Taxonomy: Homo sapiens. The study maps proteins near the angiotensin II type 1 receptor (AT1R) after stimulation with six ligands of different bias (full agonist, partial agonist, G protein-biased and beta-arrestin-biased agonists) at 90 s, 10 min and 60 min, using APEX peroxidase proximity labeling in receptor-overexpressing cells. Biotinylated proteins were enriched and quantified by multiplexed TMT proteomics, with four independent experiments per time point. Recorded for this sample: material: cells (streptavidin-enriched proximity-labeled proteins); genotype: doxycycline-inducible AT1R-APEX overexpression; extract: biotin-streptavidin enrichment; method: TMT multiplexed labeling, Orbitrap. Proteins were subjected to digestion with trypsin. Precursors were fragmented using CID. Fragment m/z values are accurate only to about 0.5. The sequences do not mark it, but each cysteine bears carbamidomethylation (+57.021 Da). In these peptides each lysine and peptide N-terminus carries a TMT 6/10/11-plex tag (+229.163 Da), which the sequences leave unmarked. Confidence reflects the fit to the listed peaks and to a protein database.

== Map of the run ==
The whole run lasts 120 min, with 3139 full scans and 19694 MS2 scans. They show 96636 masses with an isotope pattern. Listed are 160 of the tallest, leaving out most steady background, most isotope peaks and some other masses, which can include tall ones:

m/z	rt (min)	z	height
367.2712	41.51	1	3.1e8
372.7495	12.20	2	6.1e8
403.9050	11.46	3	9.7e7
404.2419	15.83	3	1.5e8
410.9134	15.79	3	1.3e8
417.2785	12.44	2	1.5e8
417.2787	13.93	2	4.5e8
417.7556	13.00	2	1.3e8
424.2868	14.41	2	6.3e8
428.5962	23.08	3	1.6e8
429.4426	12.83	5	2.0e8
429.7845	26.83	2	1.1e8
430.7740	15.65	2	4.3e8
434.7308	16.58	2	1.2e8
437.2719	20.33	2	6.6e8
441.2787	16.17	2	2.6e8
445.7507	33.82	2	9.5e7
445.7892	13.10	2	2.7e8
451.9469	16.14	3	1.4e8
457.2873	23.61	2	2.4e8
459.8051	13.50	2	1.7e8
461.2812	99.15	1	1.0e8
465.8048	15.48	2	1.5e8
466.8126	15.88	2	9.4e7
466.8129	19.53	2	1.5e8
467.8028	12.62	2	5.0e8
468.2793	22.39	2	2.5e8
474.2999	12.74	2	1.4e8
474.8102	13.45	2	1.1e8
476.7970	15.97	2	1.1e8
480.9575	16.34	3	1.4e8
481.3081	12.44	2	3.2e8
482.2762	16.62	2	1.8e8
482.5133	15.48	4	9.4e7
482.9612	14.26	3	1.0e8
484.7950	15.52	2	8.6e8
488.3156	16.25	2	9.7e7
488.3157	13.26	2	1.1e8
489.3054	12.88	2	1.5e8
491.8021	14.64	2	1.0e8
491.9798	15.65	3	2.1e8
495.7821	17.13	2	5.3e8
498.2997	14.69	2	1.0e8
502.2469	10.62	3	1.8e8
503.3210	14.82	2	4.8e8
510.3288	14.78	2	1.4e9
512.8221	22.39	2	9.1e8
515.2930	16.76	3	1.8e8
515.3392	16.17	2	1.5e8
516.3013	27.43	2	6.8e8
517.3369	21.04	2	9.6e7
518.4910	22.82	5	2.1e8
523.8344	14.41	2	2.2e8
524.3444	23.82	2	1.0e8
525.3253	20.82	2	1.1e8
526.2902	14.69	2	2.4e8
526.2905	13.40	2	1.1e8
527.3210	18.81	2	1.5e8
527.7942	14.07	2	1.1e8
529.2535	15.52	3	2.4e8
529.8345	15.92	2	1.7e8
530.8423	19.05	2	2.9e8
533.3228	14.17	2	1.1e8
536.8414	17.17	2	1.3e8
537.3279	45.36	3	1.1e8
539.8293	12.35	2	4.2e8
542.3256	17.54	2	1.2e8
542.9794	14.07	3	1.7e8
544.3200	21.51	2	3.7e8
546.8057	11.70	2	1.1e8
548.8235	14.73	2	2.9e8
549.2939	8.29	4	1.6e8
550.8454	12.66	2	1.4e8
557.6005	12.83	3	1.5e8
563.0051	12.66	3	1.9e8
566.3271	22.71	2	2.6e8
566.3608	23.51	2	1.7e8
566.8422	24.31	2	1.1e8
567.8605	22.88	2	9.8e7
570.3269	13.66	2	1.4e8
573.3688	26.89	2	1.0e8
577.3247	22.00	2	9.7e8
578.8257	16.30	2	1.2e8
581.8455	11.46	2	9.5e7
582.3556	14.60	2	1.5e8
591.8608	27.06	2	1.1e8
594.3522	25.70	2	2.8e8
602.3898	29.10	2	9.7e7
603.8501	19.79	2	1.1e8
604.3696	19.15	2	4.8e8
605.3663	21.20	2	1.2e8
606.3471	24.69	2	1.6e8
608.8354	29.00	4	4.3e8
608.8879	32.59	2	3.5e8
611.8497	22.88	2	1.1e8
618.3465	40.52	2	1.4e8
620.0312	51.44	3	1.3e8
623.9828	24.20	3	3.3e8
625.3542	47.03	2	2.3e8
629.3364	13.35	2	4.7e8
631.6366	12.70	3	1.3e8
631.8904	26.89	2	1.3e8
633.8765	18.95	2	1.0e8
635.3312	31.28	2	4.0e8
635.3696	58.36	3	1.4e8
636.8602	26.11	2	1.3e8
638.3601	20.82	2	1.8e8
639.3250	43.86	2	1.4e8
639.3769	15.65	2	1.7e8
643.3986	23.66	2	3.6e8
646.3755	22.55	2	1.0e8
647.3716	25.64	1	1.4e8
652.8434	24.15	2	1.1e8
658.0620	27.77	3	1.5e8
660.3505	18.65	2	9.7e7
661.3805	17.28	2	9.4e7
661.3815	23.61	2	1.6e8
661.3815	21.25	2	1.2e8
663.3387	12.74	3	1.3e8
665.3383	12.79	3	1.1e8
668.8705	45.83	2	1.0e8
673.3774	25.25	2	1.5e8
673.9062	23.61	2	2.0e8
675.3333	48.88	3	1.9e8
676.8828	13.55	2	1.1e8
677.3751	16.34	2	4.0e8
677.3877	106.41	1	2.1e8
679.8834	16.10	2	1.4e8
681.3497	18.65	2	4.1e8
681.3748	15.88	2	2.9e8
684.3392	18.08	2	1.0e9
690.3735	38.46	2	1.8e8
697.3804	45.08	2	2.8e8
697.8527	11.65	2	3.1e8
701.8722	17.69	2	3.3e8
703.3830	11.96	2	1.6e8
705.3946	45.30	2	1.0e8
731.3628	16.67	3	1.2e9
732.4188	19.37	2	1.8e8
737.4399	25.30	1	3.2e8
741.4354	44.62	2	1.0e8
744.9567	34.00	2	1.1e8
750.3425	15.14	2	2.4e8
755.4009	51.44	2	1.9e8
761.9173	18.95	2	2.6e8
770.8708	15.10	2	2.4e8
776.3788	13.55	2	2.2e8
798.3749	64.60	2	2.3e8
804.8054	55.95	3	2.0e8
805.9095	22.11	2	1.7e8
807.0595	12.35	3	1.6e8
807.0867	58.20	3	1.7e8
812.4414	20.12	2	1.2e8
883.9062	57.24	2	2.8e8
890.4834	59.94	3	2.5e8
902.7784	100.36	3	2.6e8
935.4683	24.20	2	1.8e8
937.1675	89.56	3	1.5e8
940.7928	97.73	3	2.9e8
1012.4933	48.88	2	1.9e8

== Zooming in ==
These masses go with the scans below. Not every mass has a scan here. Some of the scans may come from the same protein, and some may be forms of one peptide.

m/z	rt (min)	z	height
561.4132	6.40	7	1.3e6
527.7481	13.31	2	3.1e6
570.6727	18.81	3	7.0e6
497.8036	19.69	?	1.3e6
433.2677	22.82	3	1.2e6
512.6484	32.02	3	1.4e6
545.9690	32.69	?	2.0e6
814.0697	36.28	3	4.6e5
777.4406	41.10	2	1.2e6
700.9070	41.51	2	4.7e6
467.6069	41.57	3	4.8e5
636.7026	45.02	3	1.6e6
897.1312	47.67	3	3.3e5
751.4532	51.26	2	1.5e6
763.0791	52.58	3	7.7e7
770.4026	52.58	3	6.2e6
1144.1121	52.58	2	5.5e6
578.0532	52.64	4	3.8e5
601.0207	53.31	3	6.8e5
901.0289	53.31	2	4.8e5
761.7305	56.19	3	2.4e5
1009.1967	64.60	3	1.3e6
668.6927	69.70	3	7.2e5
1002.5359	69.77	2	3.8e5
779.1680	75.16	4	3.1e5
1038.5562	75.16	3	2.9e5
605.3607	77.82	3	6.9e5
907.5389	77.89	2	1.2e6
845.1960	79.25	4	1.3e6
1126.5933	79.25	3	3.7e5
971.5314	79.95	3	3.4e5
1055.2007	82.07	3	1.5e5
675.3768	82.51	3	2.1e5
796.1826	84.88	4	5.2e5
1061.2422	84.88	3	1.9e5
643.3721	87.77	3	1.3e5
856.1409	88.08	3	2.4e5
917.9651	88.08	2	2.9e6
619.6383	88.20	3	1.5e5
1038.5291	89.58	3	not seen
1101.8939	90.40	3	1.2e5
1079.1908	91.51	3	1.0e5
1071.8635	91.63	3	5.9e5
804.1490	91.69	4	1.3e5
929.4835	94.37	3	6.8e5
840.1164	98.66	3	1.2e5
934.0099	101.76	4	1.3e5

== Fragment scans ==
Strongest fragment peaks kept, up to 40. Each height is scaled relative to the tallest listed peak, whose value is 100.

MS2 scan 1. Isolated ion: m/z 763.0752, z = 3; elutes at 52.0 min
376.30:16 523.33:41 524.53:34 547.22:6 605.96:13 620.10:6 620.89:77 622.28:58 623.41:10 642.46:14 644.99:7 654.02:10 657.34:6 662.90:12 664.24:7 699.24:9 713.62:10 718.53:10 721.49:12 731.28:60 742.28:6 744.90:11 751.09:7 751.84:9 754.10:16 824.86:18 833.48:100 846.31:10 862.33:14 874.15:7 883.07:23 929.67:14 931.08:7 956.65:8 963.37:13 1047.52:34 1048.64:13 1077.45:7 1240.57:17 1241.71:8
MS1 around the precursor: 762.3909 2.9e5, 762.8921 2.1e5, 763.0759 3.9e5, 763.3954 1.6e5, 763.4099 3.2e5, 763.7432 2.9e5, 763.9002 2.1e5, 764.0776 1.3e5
Matched peaks:
ion	m/z
y(1) +K	376.30
y(2) +F	523.33
y(3) +V	622.28
y(4) +V	721.49
y(7) +PDN	1047.52
y(8)++ +Y	605.96
y(9)++ +N	662.90
y(10)++ +T	713.62
b(5)	642.46
b(6) +G	699.24
b(7) +Y	862.33
b(8) +T	963.37
b(9) +N	1077.45
b(10) +Y	1240.57
b(10)++	620.89
b(14)++	833.48
b(15)++ +V	883.07
y(9)-H2O++	654.02
b(15)-H2O++	874.15
b(16)++ or y(15)-H2O++	956.65
y(3) iso1	623.41
y(7) iso1	1048.64
b(10) iso1	1241.71
Candidate: GANAVGYTNYPDNVVFK
Confidence in the match: confident
Runners-up: -
Source protein: Pyruvate carboxylase, mitochondrial (PC, P11498)

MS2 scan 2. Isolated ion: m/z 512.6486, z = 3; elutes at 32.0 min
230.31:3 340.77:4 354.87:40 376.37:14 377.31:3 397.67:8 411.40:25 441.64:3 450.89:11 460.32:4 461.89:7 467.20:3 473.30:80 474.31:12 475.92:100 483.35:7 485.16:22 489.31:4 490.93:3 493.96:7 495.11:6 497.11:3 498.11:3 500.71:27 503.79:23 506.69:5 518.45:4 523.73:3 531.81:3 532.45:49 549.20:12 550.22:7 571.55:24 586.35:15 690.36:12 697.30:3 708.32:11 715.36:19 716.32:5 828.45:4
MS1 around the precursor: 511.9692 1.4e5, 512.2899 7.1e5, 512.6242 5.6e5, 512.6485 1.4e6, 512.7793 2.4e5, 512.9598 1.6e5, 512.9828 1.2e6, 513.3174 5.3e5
Matched peaks:
ion	m/z
y(1) +K	376.37
y(2) +P	473.30
y(3) +L	586.35
y(4) +E	715.36
y(5) +L	828.45
y(6)++ +H	483.35
b(4)	708.32
b(4)++	354.87
b(5)++ +L	411.40
b(6)++ +E	475.92
b(7)++ +L	532.45
b(4)-H2O	690.36
y(1) iso1	377.31
y(2) iso1	474.31
y(4) iso1	716.32
Candidate: NVQHLELPK
Confidence in the match: confident
Runners-up: -
Source protein: Multiple PDZ domain protein (MPDZ, O75970)

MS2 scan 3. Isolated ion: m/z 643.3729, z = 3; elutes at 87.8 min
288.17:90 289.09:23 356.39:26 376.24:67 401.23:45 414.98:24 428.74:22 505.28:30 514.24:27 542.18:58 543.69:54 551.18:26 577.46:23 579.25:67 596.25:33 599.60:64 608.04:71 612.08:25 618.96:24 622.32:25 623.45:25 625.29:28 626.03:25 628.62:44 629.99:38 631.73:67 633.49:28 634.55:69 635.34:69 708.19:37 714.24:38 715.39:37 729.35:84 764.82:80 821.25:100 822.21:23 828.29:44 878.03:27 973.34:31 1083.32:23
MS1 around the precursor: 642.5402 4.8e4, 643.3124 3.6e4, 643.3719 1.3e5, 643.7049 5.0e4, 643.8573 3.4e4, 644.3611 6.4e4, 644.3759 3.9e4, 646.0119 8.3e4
Matched peaks:
ion	m/z
y(2) +LR	288.17
y(3) +L	401.23
y(4) +L	514.24
y(6) +AE	714.24
b(5)	729.35
b(6) +V	828.29
b(10)++	608.04
b(12)++ +AE	708.19
b(13)++ +L	764.82
b(14)++ +L	821.25
y(5)-H2O	625.29
b(4)-H2O	612.08
b(9)++ or y(10)++	551.18
Candidate: QNGTVVGTDIAELLLR
Confidence in the match: probable
Runners-up: -
Source protein: Protein transport protein Sec16A (SEC16A, O15027)

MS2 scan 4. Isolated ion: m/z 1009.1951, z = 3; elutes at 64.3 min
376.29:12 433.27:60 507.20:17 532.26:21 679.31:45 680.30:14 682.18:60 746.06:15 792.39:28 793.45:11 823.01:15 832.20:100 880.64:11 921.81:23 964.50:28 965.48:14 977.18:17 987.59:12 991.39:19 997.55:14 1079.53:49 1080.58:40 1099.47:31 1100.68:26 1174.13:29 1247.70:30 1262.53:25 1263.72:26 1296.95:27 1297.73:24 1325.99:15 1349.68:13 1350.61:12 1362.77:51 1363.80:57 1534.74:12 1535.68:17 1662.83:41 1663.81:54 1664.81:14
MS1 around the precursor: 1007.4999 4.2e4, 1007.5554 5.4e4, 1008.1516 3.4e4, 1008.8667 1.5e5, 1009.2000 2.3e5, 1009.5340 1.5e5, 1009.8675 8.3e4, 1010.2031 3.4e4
Matched peaks:
ion	m/z
y(1) +K	376.29
y(2) +G	433.27
y(3) +V	532.26
y(4) +F	679.31
y(5) +I	792.39
y(8) +GTE	1079.53
y(11) +PSV	1362.77
y(12)++ +Q	746.06
y(16)++	964.50
b(3) +YGG	507.20
b(9)	1099.47
b(10) +Y	1262.53
b(11) +S	1349.68
b(13) +GQ[+0.9840]	1535.68
b(14) +Q	1663.81
b(14)++	832.20
b(21)++	1174.13
b(22)++ +F	1247.70
b(23)++ +V	1296.95
b(24)++ +G	1325.99
y(4) iso1	680.30
y(5) iso1	793.45
y(8) iso1	1080.58
b(11) iso1	1350.61
b(14) iso1	1664.81
Candidate: YGGPPPDSVYSGQ[+0.9840]QPSVGTEIFVGK
Confidence in the match: possible
Runners-up: YGGPPPDSVYSGQQ[+0.9840]PSVGTEIFVGK (unlikely); YGGPPPDSVYSGQQPSVGTEIFVGK picked at isotope +1 (unlikely)
Source protein: Heterogeneous nuclear ribonucleoprotein Q (SYNCRIP, O60506)

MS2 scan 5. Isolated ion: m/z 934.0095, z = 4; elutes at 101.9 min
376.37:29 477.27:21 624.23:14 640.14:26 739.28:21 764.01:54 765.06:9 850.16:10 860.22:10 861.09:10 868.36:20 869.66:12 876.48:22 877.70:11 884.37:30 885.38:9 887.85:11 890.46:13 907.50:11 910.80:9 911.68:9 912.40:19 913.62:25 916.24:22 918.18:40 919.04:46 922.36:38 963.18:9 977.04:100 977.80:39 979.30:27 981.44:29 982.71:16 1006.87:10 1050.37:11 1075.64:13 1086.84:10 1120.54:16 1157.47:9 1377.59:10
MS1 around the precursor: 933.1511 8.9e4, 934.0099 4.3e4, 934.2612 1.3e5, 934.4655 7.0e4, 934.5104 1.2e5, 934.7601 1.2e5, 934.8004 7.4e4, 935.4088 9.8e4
Matched peaks:
ion	m/z
y(2) +TK	477.27
y(3) +F	624.23
y(4) +D	739.28
y(5) +E	868.36
y(6) +L	981.44
b(11)++	764.01
b(15)++	977.04
Candidate: GAPEAIAGLCKPETVPVDFQNVLEDFTK
Confidence in the match: probable
Runners-up: -
Source protein: Polyamine-transporting ATPase 13A3 (ATP13A3, Q9H7F0)

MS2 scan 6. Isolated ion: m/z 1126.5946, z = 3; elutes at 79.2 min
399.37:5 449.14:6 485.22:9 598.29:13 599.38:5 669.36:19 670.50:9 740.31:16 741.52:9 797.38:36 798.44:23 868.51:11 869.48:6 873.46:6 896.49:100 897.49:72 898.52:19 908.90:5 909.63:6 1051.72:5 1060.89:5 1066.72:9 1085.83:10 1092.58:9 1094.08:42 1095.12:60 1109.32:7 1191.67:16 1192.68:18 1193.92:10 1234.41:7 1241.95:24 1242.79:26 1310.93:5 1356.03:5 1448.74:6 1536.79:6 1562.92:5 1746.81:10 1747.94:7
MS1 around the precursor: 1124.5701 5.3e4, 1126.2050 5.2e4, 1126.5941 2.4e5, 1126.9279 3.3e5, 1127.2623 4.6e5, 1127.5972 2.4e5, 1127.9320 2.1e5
Matched peaks:
ion	m/z
y(7)++	449.14
y(10) +HEA	1234.41
y(16)++	908.90
y(20)++	1094.08
y(22)++ +VV	1192.68
y(23)++ +P	1241.95
b(3) +AIA	485.22
b(4) +I	598.29
b(5) +A	669.36
b(6) +A	740.31
b(7) +G	797.38
b(7)++	399.37
b(8) +V	896.49
b(10) +PV	1092.58
b(11) +V	1191.67
a(8)	868.51
b(4) iso1	599.38
b(5) iso1	670.50
b(7) iso1	798.44
b(8) iso1	897.49
Candidate: AIAIAAGVPVVPGTDAPITSLHEAHEFSNTY
Confidence in the match: probable
Runners-up: -
Source protein: Pyruvate carboxylase, mitochondrial (PC, P11498)

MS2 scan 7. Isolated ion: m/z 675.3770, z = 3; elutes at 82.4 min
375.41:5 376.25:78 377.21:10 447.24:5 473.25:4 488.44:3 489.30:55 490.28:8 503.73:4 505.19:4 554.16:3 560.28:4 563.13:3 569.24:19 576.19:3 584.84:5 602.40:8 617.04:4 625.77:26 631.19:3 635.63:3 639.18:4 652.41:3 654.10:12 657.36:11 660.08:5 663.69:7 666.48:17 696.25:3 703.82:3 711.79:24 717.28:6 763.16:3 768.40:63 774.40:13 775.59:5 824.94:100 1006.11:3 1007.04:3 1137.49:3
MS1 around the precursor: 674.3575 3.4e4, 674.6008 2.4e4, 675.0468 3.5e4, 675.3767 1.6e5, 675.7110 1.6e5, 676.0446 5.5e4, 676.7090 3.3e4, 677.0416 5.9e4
Matched peaks:
ion	m/z
y(1) +K	376.25
y(2) +I	489.30
y(3) +L	602.40
y(4) +D	717.28
y(5) +G	774.40
b(7)++	503.73
b(8) +M	1137.49
b(8)++	569.24
b(9)++ +L	625.77
b(10)++ +G	654.10
b(11)++ +D	711.79
b(12)++ +L	768.40
b(13)++ +I	824.94
b(8)-H2O++	560.28
y(1) iso1	377.21
y(2) iso1	490.28
y(5) iso1	775.59
Candidate: AYVEAN[+0.9840]QMLGDLIK
Confidence in the match: likely
Runners-up: AYVEANQ[+0.9840]MLGDLIK (unlikely)
These differ only in where the modification sits.
Source protein: Pyruvate carboxylase, mitochondrial (PC, P11498)

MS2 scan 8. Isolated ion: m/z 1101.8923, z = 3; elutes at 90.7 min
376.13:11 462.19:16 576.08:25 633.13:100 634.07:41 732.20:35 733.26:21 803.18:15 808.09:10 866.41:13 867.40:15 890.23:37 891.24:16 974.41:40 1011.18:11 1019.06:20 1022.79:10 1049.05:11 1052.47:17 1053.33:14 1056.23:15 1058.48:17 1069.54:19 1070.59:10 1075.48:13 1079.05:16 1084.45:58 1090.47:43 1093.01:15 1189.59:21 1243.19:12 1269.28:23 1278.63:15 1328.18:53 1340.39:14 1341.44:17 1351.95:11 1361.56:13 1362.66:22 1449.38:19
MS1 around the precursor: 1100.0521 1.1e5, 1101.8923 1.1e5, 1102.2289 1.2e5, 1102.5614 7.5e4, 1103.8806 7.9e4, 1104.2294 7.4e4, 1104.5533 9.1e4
Matched peaks: no assignments
Candidate: no confident match

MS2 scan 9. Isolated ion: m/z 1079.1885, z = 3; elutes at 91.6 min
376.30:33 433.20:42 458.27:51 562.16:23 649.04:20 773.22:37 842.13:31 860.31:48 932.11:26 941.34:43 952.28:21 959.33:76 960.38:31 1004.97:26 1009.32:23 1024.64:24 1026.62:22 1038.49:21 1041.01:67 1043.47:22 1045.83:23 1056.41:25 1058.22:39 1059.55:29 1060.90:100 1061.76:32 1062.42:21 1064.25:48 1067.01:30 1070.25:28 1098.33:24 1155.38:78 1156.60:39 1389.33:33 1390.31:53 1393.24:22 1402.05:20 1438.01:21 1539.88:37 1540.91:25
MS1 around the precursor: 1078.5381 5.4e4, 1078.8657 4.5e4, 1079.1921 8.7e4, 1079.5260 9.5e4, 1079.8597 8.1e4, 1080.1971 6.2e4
Matched peaks:
ion	m/z
y(1) +K	376.30
y(2) +G	433.20
y(3) +E	562.16
y(4) +S	649.04
y(8)	1155.38
y(14)++	952.28
y(22)++	1389.33
b(2) +LD	458.27
b(5) +SVE	773.22
b(6) +S	860.31
b(7) +V	959.33
b(16)++	1041.01
b(22)++	1402.05
y(23)-H2O++	1438.01
b(7)-H2O	941.34
b(22)-H2O++	1393.24
b(7) iso1	960.38
Candidate: LDSVESVLPYEYTAFDFCQASEGK plus a sodium ion in place of a proton (+21.982 Da), site not determined
Confidence in the match: possible
Runners-up: -
Source protein: Transmembrane 9 superfamily member 2 (TM9SF2, Q99805), if the peptide is right

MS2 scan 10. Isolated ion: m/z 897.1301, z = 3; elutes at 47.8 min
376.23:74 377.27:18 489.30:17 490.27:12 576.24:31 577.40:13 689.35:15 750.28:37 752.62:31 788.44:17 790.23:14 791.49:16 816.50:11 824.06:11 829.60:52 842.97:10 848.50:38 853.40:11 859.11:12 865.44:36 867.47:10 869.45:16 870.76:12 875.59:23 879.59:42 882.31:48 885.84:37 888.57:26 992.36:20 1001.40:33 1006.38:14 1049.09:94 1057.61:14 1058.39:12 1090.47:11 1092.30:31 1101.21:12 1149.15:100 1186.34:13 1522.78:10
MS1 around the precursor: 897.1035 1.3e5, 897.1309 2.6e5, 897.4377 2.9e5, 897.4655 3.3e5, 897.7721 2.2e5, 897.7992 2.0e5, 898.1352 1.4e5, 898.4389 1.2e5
Matched peaks:
ion	m/z
y(1) +K	376.23
y(2) +I	489.30
y(3) +S	576.24
y(4) +L	689.35
b(5)	790.23
b(8) +QTA	1090.47
b(13)++	842.97
b(17)++	1057.61
b(18)++ +S	1101.21
y(12)-H2O++	791.49
b(16)-H2O++ or b(16)-NH3++	992.36
b(7)-H2O or b(16)++	1001.40
y(1) iso1	377.27
y(3) iso1	577.40
Candidate: TSEDQQTACGTIYSQTLSIK
Confidence in the match: probable
Runners-up: -
Source protein: Mitotic checkpoint serine/threonine-protein kinase BUB1 beta (BUB1B, O60566)

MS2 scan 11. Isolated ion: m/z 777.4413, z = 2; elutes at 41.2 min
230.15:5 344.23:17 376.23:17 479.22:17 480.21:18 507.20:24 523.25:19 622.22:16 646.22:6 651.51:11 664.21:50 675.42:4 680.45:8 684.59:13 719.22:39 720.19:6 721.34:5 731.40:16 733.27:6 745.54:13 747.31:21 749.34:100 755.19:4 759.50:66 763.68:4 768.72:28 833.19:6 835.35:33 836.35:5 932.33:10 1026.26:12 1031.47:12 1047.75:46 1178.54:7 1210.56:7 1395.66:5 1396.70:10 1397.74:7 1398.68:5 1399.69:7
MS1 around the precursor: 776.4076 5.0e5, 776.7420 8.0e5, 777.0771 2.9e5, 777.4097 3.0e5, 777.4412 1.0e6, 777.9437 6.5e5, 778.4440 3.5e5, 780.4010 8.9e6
Compared with scan 1, this peptide measures about 733.34 Da lighter. The peaks in common include scan 1's y(1), y(2), y(3) and y(7). Moved by the same mass: that scan's b(9) to 344.23 (b(1) here), b(10) to 507.20 (b(2) here).
Matched peaks:
ion	m/z
y(1) +K	376.23
y(2) +F	523.25
y(3) +V	622.22
y(5) +NV	835.35
y(7) +PD	1047.75
y(8) +Y	1210.56
b(1) +N	344.23
b(2) +Y	507.20
b(4) +PD	719.22
b(5) +N	833.19
b(6) +V	932.33
b(7) +V	1031.47
b(8) +F	1178.54
a(2)	479.22
b(4) iso1	720.19
y(5) iso1	836.35
Candidate: NYPDNVVFK
Confidence in the match: confident
Runners-up: -
Source protein: Pyruvate carboxylase, mitochondrial (PC, P11498)

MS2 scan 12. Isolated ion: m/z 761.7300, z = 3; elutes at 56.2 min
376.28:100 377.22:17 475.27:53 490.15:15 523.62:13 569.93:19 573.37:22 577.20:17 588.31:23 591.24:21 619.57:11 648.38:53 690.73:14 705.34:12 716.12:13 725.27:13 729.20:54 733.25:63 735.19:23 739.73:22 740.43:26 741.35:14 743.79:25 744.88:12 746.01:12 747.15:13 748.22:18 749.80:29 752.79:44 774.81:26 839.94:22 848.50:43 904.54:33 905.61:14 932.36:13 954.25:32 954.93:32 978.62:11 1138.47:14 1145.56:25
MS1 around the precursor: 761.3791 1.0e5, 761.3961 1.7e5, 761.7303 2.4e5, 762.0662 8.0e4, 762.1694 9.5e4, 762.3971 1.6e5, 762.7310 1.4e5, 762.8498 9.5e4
Matched peaks:
ion	m/z
y(1) +K	376.28
y(2) +V	475.27
y(3) +L	588.31
y(4) +M[+15.9949]	735.19
y(6) +NE	978.62
y(7) +C	1138.47
y(7)++	569.93
y(8)++ +V	619.57
b(2) +FL	490.15
b(3) +S	577.20
b(6) +PEE	932.36
b(7)++ +N	523.62
b(8) +V	1145.56
b(8)++	573.37
b(11)++ +CNE	774.81
b(12)++ +M[+15.9949]	848.50
b(14)++ +LV	954.93
Candidate: FLSPEENVCNEM[+15.9949]LVK
Confidence in the match: confident
Runners-up: -
Source protein: Polyamine-transporting ATPase 13A3 (ATP13A3, Q9H7F0)

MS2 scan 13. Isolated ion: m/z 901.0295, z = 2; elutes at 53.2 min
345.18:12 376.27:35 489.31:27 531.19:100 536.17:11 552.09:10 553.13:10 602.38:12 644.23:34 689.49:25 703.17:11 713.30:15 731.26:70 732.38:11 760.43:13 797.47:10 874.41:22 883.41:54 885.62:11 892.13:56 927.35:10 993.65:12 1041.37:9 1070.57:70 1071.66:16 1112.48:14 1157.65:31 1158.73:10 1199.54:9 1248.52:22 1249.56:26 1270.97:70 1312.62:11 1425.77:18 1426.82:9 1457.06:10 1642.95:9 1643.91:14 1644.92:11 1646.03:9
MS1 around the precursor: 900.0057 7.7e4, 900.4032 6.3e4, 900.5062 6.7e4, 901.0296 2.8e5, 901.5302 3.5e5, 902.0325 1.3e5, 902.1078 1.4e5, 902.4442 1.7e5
Matched peaks:
ion	m/z
y(1) +K	376.27
y(2) +I	489.31
y(3) +I	602.38
y(4) +S	689.49
y(5) +A	760.43
y(6) +N	874.41
y(8) +PV	1070.57
y(9) +S	1157.65
y(10) +L	1270.97
b(1) +D	345.18
b(3) +AD	531.19
b(4) +L	644.23
b(5) +S	731.26
b(7) +PV	927.35
b(8) +N	1041.37
b(9) +A	1112.48
b(10) +S	1199.54
b(11) +I	1312.62
b(12) +I	1425.77
b(5)-H2O	713.30
parent-H2O++	892.13
b(5) iso1	732.38
y(8) iso1	1071.66
y(9) iso1	1158.73
b(12) iso1	1426.82
Candidate: DADLSPVNASIIK
Confidence in the match: confident
Runners-up: -
Source protein: Multiple PDZ domain protein (MPDZ, O75970)

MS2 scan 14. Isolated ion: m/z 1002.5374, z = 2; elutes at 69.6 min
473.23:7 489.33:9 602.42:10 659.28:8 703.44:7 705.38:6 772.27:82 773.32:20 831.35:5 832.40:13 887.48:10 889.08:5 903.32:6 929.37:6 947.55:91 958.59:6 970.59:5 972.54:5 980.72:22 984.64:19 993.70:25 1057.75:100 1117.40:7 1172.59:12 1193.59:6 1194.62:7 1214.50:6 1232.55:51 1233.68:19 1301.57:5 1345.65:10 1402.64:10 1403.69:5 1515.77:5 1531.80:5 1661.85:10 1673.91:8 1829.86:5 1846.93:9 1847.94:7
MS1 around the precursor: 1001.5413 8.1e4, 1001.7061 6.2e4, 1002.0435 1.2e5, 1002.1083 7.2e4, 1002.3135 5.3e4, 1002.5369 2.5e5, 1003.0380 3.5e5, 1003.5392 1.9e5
Matched peaks:
ion	m/z
y(4)	473.23
y(5) +W	659.28
y(6) +L	772.27
y(7) +D	887.48
y(9) +GL	1057.75
y(10) +D	1172.59
y(11) +E	1301.57
y(12) +T	1402.64
y(13) +L	1515.77
y(15) +GT	1673.91
b(3) +TGT	489.33
b(4) +L	602.42
b(5) +T	703.44
b(6) +E	832.40
b(7) +D	947.55
b(9) +GL	1117.40
b(10) +D	1232.55
b(11) +L	1345.65
b(12) +W	1531.80
b(15) +GIQ	1829.86
b(7)-H2O	929.37
b(10)-H2O	1214.50
parent-H2O++	993.70
y(6) iso1	773.32
b(10) iso1	1233.68
y(12) iso1	1403.69
Candidate: TGTLTEDGLDLWGIQR
Confidence in the match: confident
Runners-up: -
Source protein: Polyamine-transporting ATPase 13A3 (ATP13A3, Q9H7F0)

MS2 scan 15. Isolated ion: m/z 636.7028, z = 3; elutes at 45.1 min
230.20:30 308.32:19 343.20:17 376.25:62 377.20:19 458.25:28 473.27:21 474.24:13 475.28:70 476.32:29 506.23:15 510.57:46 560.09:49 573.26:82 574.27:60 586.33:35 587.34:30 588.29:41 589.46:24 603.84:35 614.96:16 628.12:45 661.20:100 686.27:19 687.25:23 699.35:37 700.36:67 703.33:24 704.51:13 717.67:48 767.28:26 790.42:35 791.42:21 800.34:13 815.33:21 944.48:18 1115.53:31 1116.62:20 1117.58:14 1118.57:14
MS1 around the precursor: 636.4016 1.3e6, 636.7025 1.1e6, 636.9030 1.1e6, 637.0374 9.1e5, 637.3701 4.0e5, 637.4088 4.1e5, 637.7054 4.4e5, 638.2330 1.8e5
Matched peaks:
ion	m/z
y(1) +K	376.25
y(2) +V	475.28
y(3) +I	588.29
y(4) +D	703.33
y(5) +S	790.42
b(3)++ +RND	308.32
b(7)++	510.57
b(8)++ +V	560.09
b(10)++ +SD	661.20
b(11)++ +I	717.67
b(12)++ +V	767.28
y(2)-NH3	458.25
y(4)-NH3	686.27
b(4)-NH3	699.35
y(1) iso1	377.20
y(2) iso1	476.32
y(4) iso1	704.51
y(5) iso1	791.42
Candidate: RNDTGVFVSDIVK
Confidence in the match: confident
Runners-up: -
Source protein: Multiple PDZ domain protein (MPDZ, O75970)

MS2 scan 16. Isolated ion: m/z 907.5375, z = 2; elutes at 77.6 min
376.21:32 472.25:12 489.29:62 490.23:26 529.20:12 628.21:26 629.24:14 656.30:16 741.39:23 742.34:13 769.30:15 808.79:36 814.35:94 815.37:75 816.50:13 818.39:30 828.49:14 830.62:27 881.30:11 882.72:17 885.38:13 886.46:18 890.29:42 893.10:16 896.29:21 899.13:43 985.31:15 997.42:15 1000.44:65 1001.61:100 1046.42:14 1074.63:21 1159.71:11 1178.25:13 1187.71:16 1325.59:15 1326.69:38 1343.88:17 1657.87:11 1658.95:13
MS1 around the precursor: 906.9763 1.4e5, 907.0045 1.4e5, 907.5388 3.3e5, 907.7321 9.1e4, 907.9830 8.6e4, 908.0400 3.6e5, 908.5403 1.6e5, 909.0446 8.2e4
Matched peaks:
ion	m/z
y(1) +K	376.21
y(2) +L	489.29
y(5) +PLD	814.35
b(2) +IE	472.25
b(3) +G	529.20
b(4) +V	628.21
b(5) +L	741.39
b(6) +S	828.49
b(7) +G	885.38
b(8) +D	1000.44
b(11) +PLD	1325.59
y(2) iso1	490.23
b(4) iso1	629.24
b(5) iso1	742.34
Candidate: IEGVLSGDPLDLK
Confidence in the match: confident
Runners-up: -
Source protein: Polyamine-transporting ATPase 13A3 (ATP13A3, Q9H7F0)

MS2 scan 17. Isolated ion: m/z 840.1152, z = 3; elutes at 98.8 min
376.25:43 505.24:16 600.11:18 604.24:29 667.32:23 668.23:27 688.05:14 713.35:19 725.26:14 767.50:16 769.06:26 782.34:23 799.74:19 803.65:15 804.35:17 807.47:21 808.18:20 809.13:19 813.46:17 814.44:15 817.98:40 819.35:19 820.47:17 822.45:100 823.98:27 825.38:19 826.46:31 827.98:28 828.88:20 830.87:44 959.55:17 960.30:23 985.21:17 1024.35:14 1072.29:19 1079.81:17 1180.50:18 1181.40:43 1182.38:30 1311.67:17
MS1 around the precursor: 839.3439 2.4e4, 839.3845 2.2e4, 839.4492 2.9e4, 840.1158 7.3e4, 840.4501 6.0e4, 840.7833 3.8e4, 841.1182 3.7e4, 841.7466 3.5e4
Matched peaks: no assignments
Candidate: no confident match

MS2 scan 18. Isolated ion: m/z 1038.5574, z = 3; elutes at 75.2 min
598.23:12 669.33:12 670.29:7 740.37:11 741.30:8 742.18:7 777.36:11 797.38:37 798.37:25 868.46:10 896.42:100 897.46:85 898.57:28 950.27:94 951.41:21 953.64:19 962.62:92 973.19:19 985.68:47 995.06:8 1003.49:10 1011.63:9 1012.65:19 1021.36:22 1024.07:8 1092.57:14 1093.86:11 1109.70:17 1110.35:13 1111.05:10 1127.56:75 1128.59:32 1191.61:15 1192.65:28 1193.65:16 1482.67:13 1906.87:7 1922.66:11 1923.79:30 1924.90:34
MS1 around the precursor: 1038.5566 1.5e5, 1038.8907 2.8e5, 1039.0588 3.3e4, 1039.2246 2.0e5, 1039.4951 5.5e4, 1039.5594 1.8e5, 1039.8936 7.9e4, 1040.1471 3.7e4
Against scan 6, the neutral mass is about 264.11 Da lighter. Recurring here: scan 6's b(4), b(5), b(6), b(7), b(8), b(10) and b(11). Shifted by that mass, divided by the ion's charge: scan 6's y(23)++ to 1109.70 (y(21)++ here).
Matched peaks:
ion	m/z
y(14)++	777.36
y(18)	1922.66
y(19)++ +V	1011.63
y(21)++ +PV	1109.70
b(4)	598.23
b(5) +A	669.33
b(6) +A	740.37
b(7) +G	797.38
b(8) +V	896.42
b(10) +PV	1092.57
b(11) +V	1191.61
a(8)	868.46
b(28)-H2O++ or b(28)-NH3++	1482.67
Candidate: AIAIAAGVPVVPGTDAPITSLHEAHEFSN
Confidence in the match: probable
Runners-up: -
Source protein: Pyruvate carboxylase, mitochondrial (PC, P11498)

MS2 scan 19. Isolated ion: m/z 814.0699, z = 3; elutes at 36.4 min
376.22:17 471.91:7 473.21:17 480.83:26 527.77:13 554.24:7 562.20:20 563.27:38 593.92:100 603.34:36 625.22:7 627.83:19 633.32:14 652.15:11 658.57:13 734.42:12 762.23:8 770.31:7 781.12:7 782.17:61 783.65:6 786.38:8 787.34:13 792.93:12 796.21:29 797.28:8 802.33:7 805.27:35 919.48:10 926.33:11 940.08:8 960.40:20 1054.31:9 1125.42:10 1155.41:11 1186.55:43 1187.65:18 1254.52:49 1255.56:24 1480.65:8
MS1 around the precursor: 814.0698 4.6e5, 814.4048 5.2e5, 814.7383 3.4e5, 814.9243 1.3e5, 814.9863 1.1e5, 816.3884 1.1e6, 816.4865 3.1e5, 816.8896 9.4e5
Matched peaks:
ion	m/z
y(1) +K	376.22
y(2) +W	562.20
y(3) +A	633.32
y(4) +E	762.23
y(6) +PT	960.40
y(6)++	480.83
y(8) +PE	1186.55
y(8)++	593.92
y(9)++ +E	658.57
y(14)++	919.48
b(3) +EDE	603.34
b(6) +PPE	926.33
b(7) +Q	1054.31
b(7)++	527.77
b(8) +A	1125.42
b(8)++	563.27
b(9) +E	1254.52
b(9)++	627.83
b(11) +PE	1480.65
b(15)++	940.08
b(8)-H2O++	554.24
y(8) iso1	1187.65
b(9) iso1	1255.56
Candidate: EDEPPEQAEPEPTEAWK
Confidence in the match: confident
Runners-up: -
Source protein: Protein 4.1 (EPB41, P11171)

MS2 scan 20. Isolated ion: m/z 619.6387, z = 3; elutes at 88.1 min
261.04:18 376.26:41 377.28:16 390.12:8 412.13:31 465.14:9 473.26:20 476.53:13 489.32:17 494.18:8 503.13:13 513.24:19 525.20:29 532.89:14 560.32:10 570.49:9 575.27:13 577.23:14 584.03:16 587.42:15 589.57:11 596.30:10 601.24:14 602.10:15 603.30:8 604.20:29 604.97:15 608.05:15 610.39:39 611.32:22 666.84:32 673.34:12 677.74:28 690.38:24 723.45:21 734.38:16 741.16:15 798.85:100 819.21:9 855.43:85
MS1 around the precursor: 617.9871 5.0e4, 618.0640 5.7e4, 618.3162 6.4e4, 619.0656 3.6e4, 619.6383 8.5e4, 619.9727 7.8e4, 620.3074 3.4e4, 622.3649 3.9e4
Matched peaks:
ion	m/z
y(2) +IE	261.04
y(3) +E[+21.9819]	412.13
y(4) +L	525.20
b(3) +DMT	577.23
b(4) +L	690.38
b(5) +E	819.21
b(9)++	610.39
b(10)++ +I	666.84
b(11)++ +L	723.45
b(12)++ +E[+21.9819]	798.85
b(13)++ +I	855.43
Candidate: DMTLEGDDLILEIE with a sodium ion in place of a proton (+21.982 Da); the site is not settled
Confidence in the match: possible
Runners-up: -
Source protein: Pyruvate carboxylase, mitochondrial (PC, P11498), if the peptide is right

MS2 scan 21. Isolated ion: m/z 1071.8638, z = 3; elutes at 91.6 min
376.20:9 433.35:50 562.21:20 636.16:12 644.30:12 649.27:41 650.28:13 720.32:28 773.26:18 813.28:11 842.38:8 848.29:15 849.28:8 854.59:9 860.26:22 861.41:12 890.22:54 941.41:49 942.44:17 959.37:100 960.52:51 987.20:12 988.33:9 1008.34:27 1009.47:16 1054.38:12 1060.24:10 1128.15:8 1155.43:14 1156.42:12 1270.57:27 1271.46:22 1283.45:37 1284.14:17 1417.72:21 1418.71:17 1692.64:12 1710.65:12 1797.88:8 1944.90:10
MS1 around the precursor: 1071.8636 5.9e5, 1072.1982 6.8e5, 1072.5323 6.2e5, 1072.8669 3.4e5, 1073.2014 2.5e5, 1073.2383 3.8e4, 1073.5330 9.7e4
Matched peaks:
ion	m/z
y(1) +K	376.20
y(2) +G	433.35
y(3) +E	562.21
y(4) +S	649.27
y(5) +A	720.32
y(6) +Q	848.29
y(7) +C	1008.34
y(8) +F	1155.43
y(9) +D	1270.57
y(9)++	636.16
y(10) +F	1417.72
y(17)++	1128.15
b(4)	644.30
b(5) +E	773.26
b(6) +S	860.26
b(7) +V	959.37
b(12)++	813.28
b(20)++	1283.45
b(6)-H2O	842.38
b(8)-H2O	1054.38
b(13)-H2O++	854.59
b(14)-H2O++	890.22
y(14)++ or b(7)-H2O	941.41
y(4) iso1	650.28
y(6) iso1	849.28
b(6) iso1	861.41
b(7) iso1	960.52
y(7) iso1	1009.47
y(8) iso1	1156.42
y(9) iso1	1271.46
y(10) iso1	1418.71
Candidate: LDSVESVLPYEYTAFDFCQASEGK
Confidence in the match: confident
Runners-up: -
Source protein: Transmembrane 9 superfamily member 2 (TM9SF2, Q99805)

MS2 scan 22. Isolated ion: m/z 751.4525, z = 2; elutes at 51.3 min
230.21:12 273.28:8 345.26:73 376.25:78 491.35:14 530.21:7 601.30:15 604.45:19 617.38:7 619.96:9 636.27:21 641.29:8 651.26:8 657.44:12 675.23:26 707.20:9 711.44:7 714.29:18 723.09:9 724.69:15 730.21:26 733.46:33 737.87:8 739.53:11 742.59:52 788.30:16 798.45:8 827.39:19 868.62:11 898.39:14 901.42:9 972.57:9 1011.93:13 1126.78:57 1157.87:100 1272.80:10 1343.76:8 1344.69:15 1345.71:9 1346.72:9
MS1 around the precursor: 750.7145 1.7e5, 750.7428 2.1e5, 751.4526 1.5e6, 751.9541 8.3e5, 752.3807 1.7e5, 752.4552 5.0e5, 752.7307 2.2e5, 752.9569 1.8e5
Matched peaks:
ion	m/z
y(1) +K	376.25
y(3) +LQ	617.38
y(8)	1157.87
b(1) +D	345.26
b(8)	1126.78
b(6)-NH3	868.62
parent-H2O++	742.59
Candidate: DEINAILQK
Confidence in the match: likely
Runners-up: -
Source protein: Methionine synthase (MTR, Q99707), if the peptide is right

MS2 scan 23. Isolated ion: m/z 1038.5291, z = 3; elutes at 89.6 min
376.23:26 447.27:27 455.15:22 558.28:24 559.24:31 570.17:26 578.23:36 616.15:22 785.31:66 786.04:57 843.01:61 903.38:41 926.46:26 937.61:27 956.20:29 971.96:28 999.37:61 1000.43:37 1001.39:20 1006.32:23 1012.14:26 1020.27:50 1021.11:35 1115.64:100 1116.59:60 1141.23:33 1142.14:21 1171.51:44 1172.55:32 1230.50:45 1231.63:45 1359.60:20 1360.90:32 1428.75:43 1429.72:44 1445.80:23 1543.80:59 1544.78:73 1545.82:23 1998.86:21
Matched peaks:
ion	m/z
y(1) +K	376.23
y(2) +A	447.27
y(3) +M	578.23
y(6) +PEV	903.38
y(8) +PD	1115.64
y(8)++	558.28
y(9) +D	1230.50
y(9)++	616.15
y(10) +E	1359.60
y(13)++ +DPI	843.01
y(15)++ +WA	971.96
b(9)	1171.51
b(11) +WA	1428.75
b(12) +D	1543.80
b(16)++	999.37
b(7)-NH3	926.46
b(5) or y(12)++	785.31
y(8) iso1	1116.59
b(9) iso1	1172.55
b(11) iso1	1429.72
Candidate: VWGNVGTVEWADPIEDPDPEVMAK picked at isotope +1
Confidence in the match: probable
Runners-up: -
Source protein: Heterogeneous nuclear ribonucleoprotein Q (SYNCRIP, O60506)

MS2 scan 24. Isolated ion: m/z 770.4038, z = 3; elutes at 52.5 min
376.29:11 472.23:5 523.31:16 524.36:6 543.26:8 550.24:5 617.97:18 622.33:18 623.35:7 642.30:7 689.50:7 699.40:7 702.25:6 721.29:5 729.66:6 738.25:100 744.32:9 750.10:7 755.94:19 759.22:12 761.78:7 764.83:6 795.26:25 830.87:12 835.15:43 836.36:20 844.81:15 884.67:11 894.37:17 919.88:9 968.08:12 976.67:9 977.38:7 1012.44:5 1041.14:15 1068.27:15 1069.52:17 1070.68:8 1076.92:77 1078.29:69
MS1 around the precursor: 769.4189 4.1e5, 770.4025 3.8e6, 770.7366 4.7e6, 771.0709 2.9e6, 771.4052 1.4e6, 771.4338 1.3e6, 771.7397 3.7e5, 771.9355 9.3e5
Compared with scan 1, the neutral mass is about 21.99 Da heavier. Shared peaks include that scan's b(5), b(6), y(1), y(2), y(3) and y(4). Shifted by that mass, divided by the ion's charge: scan 1's b(14)++ to 844.81, b(15)++ to 894.37, y(7) to 1069.52.
Matched peaks:
ion	m/z
y(1) +K	376.29
y(2) +F	523.31
y(3) +V	622.33
y(4) +V	721.29
y(7) +PD[+21.9819]N	1069.52
y(14)++	919.88
y(15)++ +N	976.67
y(16)++ +A	1012.44
b(3) +GAN	472.23
b(4) +A	543.26
b(5) +V	642.30
b(6) +G	699.40
b(12)++	738.25
b(13)++ +N	795.26
b(14)++ +V	844.81
b(15)++ +V	894.37
y(2) iso1	524.36
y(3) iso1	623.35
y(7) iso1	1070.68
Candidate: GANAVGYTNYPDNVVFK + a sodium ion in place of a proton (+21.982 Da) (site open)
Confidence in the match: probable
Runners-up: -
Source protein: Pyruvate carboxylase, mitochondrial (PC, P11498)

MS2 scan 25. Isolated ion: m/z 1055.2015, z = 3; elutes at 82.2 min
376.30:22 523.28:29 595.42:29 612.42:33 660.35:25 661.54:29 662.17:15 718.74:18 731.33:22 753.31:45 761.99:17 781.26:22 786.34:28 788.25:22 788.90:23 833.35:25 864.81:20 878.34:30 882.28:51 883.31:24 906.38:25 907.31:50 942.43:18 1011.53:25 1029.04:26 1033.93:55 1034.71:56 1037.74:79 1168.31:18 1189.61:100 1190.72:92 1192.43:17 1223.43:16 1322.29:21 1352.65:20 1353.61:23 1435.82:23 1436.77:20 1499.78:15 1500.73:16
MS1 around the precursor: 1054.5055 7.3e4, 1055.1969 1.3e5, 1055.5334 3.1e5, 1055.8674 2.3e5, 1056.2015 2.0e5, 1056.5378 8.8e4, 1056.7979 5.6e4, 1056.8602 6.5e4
Matched peaks:
ion	m/z
y(1) +K	376.30
y(2) +F	523.28
y(3) +H	660.35
y(4) +A	731.33
y(5) +F	878.34
y(8) +PDV	1189.61
y(8)++	595.42
y(9) +Y	1352.65
y(10) +M[+15.9949]	1499.78
y(13)++ +SAA	864.81
y(19)++	1192.43
b(5)	781.26
b(6) +T	882.28
b(9) +PED	1223.43
b(9)++	612.42
b(10)++ +V	662.17
b(11) +L	1435.82
b(11)++	718.74
b(12)++ +S	761.99
b(14)++ +AA	833.35
b(15)++ +M[+15.9949]	906.38
b(13)-H2O++	788.25
b(6) iso1	883.31
y(8) iso1	1190.72
b(11) iso1	1436.77
y(10) iso1	1500.73
Candidate: HGEEVTPEDVLSAAM[+15.9949]YPDVFAHFK
Confidence in the match: confident
Runners-up: -
Source protein: Pyruvate carboxylase, mitochondrial (PC, P11498)

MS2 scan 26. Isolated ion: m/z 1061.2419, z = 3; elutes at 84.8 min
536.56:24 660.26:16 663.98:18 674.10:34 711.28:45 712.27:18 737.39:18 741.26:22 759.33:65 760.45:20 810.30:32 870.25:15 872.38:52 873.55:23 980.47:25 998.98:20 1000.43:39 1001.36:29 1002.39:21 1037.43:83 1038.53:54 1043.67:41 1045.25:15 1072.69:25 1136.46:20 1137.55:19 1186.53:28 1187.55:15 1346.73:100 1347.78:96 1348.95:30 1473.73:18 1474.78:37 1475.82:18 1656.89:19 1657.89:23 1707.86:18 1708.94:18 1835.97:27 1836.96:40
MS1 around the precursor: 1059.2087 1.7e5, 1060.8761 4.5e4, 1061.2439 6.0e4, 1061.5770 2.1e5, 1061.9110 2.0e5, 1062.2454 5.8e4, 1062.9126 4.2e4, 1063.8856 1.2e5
Matched peaks:
ion	m/z
y(6)	711.28
y(7) +V	810.30
y(9) +GI	980.47
y(10) +G	1037.43
y(11) +V	1136.46
y(13) +PL	1346.73
y(13)++	674.10
y(14) +Q	1474.78
y(19)++	998.98
b(4)	660.26
b(5) +V	759.33
b(6) +L	872.38
b(7) +Q	1000.43
b(12)	1473.73
b(12)++	737.39
b(14) +YA	1707.86
b(5)-H2O	741.26
b(9) or b(21)++	1186.53
y(6) iso1	712.27
b(5) iso1	760.45
b(6) iso1	873.55
b(7) iso1	1001.36
y(10) iso1	1038.53
y(13) iso1	1347.78
y(14) iso1	1475.82
Candidate: EVTTVLQADSAEYAQPLVGGIVGTLHQR
Confidence in the match: probable
Runners-up: -
Source protein: Discoidin, CUB and LCCL domain-containing protein 2 (DCBLD2, Q96PD2)

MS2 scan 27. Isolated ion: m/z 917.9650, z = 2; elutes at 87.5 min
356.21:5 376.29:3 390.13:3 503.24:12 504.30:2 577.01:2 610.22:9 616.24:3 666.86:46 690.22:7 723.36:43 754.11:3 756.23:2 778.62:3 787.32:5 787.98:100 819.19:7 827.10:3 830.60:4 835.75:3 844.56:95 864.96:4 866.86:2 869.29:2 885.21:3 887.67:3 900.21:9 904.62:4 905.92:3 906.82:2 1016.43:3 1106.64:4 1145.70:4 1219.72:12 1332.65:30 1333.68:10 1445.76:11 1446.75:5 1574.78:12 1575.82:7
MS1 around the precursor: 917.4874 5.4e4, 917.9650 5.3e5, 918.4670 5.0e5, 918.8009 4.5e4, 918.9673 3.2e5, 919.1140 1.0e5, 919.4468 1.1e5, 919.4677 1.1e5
Matched peaks:
ion	m/z
y(3) +EIE	390.13
y(4) +L	503.24
y(5) +I	616.24
y(7) +DL	844.56
y(9) +GD	1016.43
y(10) +E	1145.70
b(4)	690.22
b(8)	1106.64
b(9) +L	1219.72
b(10) +I	1332.65
b(11) +L	1445.76
b(12) +E	1574.78
y(4) iso1	504.30
b(10) iso1	1333.68
b(11) iso1	1446.75
b(12) iso1	1575.82
Candidate: DMTLEGDDLILEIE
Confidence in the match: confident
Runners-up: -
Source protein: Pyruvate carboxylase, mitochondrial (PC, P11498)

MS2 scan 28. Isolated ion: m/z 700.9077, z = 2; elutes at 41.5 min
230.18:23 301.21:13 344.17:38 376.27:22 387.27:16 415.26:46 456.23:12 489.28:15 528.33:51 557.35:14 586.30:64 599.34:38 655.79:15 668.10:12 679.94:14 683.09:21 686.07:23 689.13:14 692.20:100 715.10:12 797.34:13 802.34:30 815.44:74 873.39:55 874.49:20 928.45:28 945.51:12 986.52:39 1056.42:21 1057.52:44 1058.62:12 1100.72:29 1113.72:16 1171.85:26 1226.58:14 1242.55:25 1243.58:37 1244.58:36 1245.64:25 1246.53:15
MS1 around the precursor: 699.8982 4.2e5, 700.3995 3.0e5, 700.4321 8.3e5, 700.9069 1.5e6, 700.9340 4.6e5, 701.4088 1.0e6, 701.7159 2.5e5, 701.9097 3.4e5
Matched peaks:
ion	m/z
y(5)	586.30
y(7) +SE	802.34
y(8) +A	873.39
y(9) +L	986.52
y(10) +A	1057.52
b(1) +N	344.17
b(2) +A	415.26
b(3) +L	528.33
b(4) +A	599.34
b(6) +SE	815.44
b(7) +I	928.45
b(8) +Q	1056.42
b(10) +GL	1226.58
y(4)-NH3	456.23
b(6)-H2O	797.34
a(2)	387.27
parent-H2O++	692.20
y(8) iso1	874.49
y(10) iso1	1058.62
Candidate: NALASEIQGLR
Confidence in the match: confident
Runners-up: -
Source protein: Multiple PDZ domain protein (MPDZ, O75970)

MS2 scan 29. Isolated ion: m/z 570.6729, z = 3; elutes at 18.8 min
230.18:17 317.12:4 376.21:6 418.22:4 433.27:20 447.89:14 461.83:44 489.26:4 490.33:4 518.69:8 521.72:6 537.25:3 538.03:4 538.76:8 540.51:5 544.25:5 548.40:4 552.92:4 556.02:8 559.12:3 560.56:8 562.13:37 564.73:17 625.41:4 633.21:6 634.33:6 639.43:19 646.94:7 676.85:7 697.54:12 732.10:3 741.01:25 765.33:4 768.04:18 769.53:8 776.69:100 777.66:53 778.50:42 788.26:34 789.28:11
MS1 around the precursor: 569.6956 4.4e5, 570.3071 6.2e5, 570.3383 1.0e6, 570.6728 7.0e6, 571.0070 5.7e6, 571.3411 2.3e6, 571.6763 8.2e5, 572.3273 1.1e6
Matched peaks:
ion	m/z
y(1) +K	376.21
y(2) +G	433.27
y(3) +E	562.13
y(5) +PE	788.26
y(7)++ +FK	646.94
y(8)++ +T	697.54
b(1) +S	317.12
b(2) +T	418.22
b(4)++ +FK	461.83
b(7)++ +PEE	639.43
y(3)-H2O	544.25
a(3)	537.25
y(5) iso1	789.28
Candidate: STFKPEEGK
Confidence in the match: confident
Runners-up: -
Source protein: Discoidin, CUB and LCCL domain-containing protein 2 (DCBLD2, Q96PD2)

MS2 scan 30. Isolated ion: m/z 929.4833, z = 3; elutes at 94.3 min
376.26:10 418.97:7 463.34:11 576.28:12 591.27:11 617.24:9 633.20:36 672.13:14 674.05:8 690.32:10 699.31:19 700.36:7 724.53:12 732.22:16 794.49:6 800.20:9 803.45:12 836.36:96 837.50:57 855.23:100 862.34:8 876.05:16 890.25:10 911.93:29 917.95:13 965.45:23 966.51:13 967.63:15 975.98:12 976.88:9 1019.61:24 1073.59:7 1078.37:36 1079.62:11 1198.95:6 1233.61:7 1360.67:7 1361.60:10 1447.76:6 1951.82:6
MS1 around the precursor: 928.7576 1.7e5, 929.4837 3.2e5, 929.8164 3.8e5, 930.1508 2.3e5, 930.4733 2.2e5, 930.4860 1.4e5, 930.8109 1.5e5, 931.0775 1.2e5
Matched peaks:
ion	m/z
y(1) +K	376.26
y(2) +S	463.34
y(5) +PEF	836.36
y(5)++	418.97
y(6) +E	965.45
y(7) +L	1078.37
b(4)	699.31
b(7) +TCL	1073.59
b(10) +DTA	1360.67
b(11) +S	1447.76
b(11)++	724.53
b(13)++ +NF	855.23
b(14)++ +L	911.93
b(15)++ +E	975.98
y(12)++ or b(5)	800.20
b(4) iso1	700.36
y(5) iso1	837.50
y(6) iso1	966.51
Candidate: QDLITCLDTASNFLEPEFSK
Confidence in the match: confident
Runners-up: -
Source protein: Discoidin, CUB and LCCL domain-containing protein 2 (DCBLD2, Q96PD2)

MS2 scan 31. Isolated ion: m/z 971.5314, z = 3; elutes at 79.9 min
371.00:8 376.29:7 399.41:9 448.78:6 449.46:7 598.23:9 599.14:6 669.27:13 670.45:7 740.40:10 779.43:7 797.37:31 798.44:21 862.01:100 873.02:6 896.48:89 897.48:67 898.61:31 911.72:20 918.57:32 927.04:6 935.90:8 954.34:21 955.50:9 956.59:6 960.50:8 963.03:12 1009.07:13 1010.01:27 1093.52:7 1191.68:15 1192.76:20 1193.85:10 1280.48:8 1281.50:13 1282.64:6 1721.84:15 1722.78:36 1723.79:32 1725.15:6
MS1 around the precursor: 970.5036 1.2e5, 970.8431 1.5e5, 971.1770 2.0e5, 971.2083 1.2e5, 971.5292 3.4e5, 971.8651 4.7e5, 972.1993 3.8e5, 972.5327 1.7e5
Compared with scan 18, this peptide measures about 201.08 Da lighter. The peaks in common include that scan's b(4), b(5), b(6), b(7), b(8) and b(11). Shifted by that mass, divided by the ion's charge: scan 18's y(18) to 1721.84 (y(16) here), y(21)++ to 1009.07 (y(19)++ here).
Matched peaks:
ion	m/z
y(11)	1280.48
y(16)	1721.84
y(18)++ +VV	960.50
y(19)++ +P	1009.07
b(4)	598.23
b(5) +A	669.27
b(6) +A	740.40
b(6)++	371.00
b(7) +G	797.37
b(7)++	399.41
b(8) +V	896.48
b(8)++	448.78
b(11) +PVV	1191.68
b(7)-H2O	779.43
b(5) iso1	670.45
Candidate: AIAIAAGVPVVPGTDAPITSLHEAHEF
Confidence in the match: probable
Runners-up: -
Source protein: Pyruvate carboxylase, mitochondrial (PC, P11498)

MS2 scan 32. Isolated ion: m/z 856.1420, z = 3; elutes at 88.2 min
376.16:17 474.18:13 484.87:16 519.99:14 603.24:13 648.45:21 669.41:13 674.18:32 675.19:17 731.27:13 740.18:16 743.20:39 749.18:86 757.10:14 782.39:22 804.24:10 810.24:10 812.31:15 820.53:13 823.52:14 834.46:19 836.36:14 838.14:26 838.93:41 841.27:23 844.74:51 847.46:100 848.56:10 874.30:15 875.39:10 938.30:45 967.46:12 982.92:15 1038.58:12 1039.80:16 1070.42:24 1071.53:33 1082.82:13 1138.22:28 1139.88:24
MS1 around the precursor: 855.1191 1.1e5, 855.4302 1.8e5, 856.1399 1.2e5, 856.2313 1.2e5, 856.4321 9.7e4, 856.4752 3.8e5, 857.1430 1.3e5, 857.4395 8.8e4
Matched peaks:
ion	m/z
y(4)	474.18
y(5) +E	603.24
y(6) +A	674.18
y(8) +TV	874.30
y(10) +PV	1070.42
y(16)++	836.36
b(4)	669.41
b(5) +I	782.39
b(7) +NA	967.46
b(8) +A	1038.58
b(12)++	749.18
b(14)++ +PV	847.46
b(17)++ +TVA	982.92
b(19)++ +EA	1082.82
b(16)-H2O++	938.30
y(6) iso1	675.19
y(8) iso1	875.39
Candidate: VINIINAAQENSPVTVAEALDR
Confidence in the match: probable
Runners-up: -
Source protein: High affinity cAMP-specific and IBMX-insensitive 3',5'-cyclic phosphodiesterase 8B (PDE8B, O95263)

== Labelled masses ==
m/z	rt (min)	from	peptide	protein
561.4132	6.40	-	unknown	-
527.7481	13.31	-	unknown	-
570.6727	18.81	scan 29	STFKPEEGK	DCBLD2
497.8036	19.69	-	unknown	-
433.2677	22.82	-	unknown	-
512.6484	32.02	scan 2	NVQHLELPK	MPDZ
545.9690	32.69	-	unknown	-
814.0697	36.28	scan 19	EDEPPEQAEPEPTEAWK	EPB41
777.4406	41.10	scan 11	NYPDNVVFK	PC
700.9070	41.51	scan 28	NALASEIQGLR	MPDZ
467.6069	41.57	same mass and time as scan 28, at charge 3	NALASEIQGLR	MPDZ
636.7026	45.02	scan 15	RNDTGVFVSDIVK	MPDZ
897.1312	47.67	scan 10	TSEDQQTACGTIYSQTLSIK	BUB1B
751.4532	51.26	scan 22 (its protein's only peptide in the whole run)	DEINAILQK (uncertain)	MTR, if the peptide is right (rests on one peptide)
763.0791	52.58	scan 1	GANAVGYTNYPDNVVFK	PC
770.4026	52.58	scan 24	GANAVGYTNYPDNVVFK with a sodium ion in place of a proton (+21.982 Da) (unlocalised)	PC
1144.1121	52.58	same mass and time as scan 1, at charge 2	GANAVGYTNYPDNVVFK	PC
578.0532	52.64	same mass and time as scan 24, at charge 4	GANAVGYTNYPDNVVFK plus a sodium ion in place of a proton (+21.982 Da), site not determined	PC
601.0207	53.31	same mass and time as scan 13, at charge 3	DADLSPVNASIIK	MPDZ
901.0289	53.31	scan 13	DADLSPVNASIIK	MPDZ
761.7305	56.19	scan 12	FLSPEENVCNEM[+15.9949]LVK	ATP13A3
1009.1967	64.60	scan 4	YGGPPPDSVYSGQ[+0.9840]QPSVGTEIFVGK (modification uncertain)	SYNCRIP
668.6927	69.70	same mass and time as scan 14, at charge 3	TGTLTEDGLDLWGIQR	ATP13A3
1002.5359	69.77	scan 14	TGTLTEDGLDLWGIQR	ATP13A3
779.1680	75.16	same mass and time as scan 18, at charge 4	AIAIAAGVPVVPGTDAPITSLHEAHEFSN	PC
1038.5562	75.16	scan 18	AIAIAAGVPVVPGTDAPITSLHEAHEFSN	PC
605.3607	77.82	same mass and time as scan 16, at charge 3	IEGVLSGDPLDLK	ATP13A3
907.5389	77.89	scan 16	IEGVLSGDPLDLK	ATP13A3
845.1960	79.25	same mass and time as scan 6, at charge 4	AIAIAAGVPVVPGTDAPITSLHEAHEFSNTY	PC
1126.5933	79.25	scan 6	AIAIAAGVPVVPGTDAPITSLHEAHEFSNTY	PC
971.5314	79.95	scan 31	AIAIAAGVPVVPGTDAPITSLHEAHEF	PC
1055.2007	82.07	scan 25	HGEEVTPEDVLSAAM[+15.9949]YPDVFAHFK	PC
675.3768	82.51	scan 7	AYVEAN[+0.9840]QMLGDLIK (site uncertain)	PC
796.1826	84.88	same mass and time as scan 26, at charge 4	EVTTVLQADSAEYAQPLVGGIVGTLHQR	DCBLD2
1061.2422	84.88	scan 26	EVTTVLQADSAEYAQPLVGGIVGTLHQR	DCBLD2
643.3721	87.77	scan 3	QNGTVVGTDIAELLLR	SEC16A
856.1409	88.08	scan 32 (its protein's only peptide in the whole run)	VINIINAAQENSPVTVAEALDR	PDE8B (rests on one peptide)
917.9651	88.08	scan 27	DMTLEGDDLILEIE	PC
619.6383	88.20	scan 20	DMTLEGDDLILEIE + a sodium ion in place of a proton (+21.982 Da) (site open) (only a guess)	PC, if the peptide is right
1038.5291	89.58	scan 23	VWGNVGTVEWADPIEDPDPEVMAK picked at isotope +1	SYNCRIP
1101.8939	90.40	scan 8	unknown	-
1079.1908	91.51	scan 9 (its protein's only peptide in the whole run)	LDSVESVLPYEYTAFDFCQASEGK plus a sodium ion in place of a proton (+21.982 Da), site not determined (only a guess)	TM9SF2, if the peptide is right (rests on one peptide)
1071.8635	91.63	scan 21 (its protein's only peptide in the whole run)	LDSVESVLPYEYTAFDFCQASEGK	TM9SF2 (rests on one peptide)
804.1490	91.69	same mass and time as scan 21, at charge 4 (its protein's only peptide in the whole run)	LDSVESVLPYEYTAFDFCQASEGK	TM9SF2 (rests on one peptide)
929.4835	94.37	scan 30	QDLITCLDTASNFLEPEFSK	DCBLD2
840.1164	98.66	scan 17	unknown	-
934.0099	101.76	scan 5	GAPEAIAGLCKPETVPVDFQNVLEDFTK	ATP13A3

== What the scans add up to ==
- Scans 1, 6, 7, 11, 18, 24, 25, 27 and 31: 8 peptides of Pyruvate carboxylase, mitochondrial (PC, P11498). These scans cover residues 157-187, 645-661, 893-906, 998-1021 and 1165-1178 of its 1178 residues. Scan 20 may belong here too.
- Scans 2, 13, 15 and 28: 4 peptides of Multiple PDZ domain protein (MPDZ, O75970). These scans cover residues 479-491, 1480-1488, 1744-1756 and 1851-1861 of its 2070 residues.
- Scans 4 and 23: 2 peptides of Heterogeneous nuclear ribonucleoprotein Q (SYNCRIP, O60506). These scans cover residues 144-168 and 313-336 of its 623 residues.
- Scans 5, 12, 14 and 16: 4 peptides of Polyamine-transporting ATPase 13A3 (ATP13A3, Q9H7F0). These scans cover residues 500-515, 521-535, 551-563 and 653-680 of its 1226 residues.
- Scans 26, 29 and 30: 3 peptides of Discoidin, CUB and LCCL domain-containing protein 2 (DCBLD2, Q96PD2). These scans cover residues 190-209 and 609-645 of its 775 residues.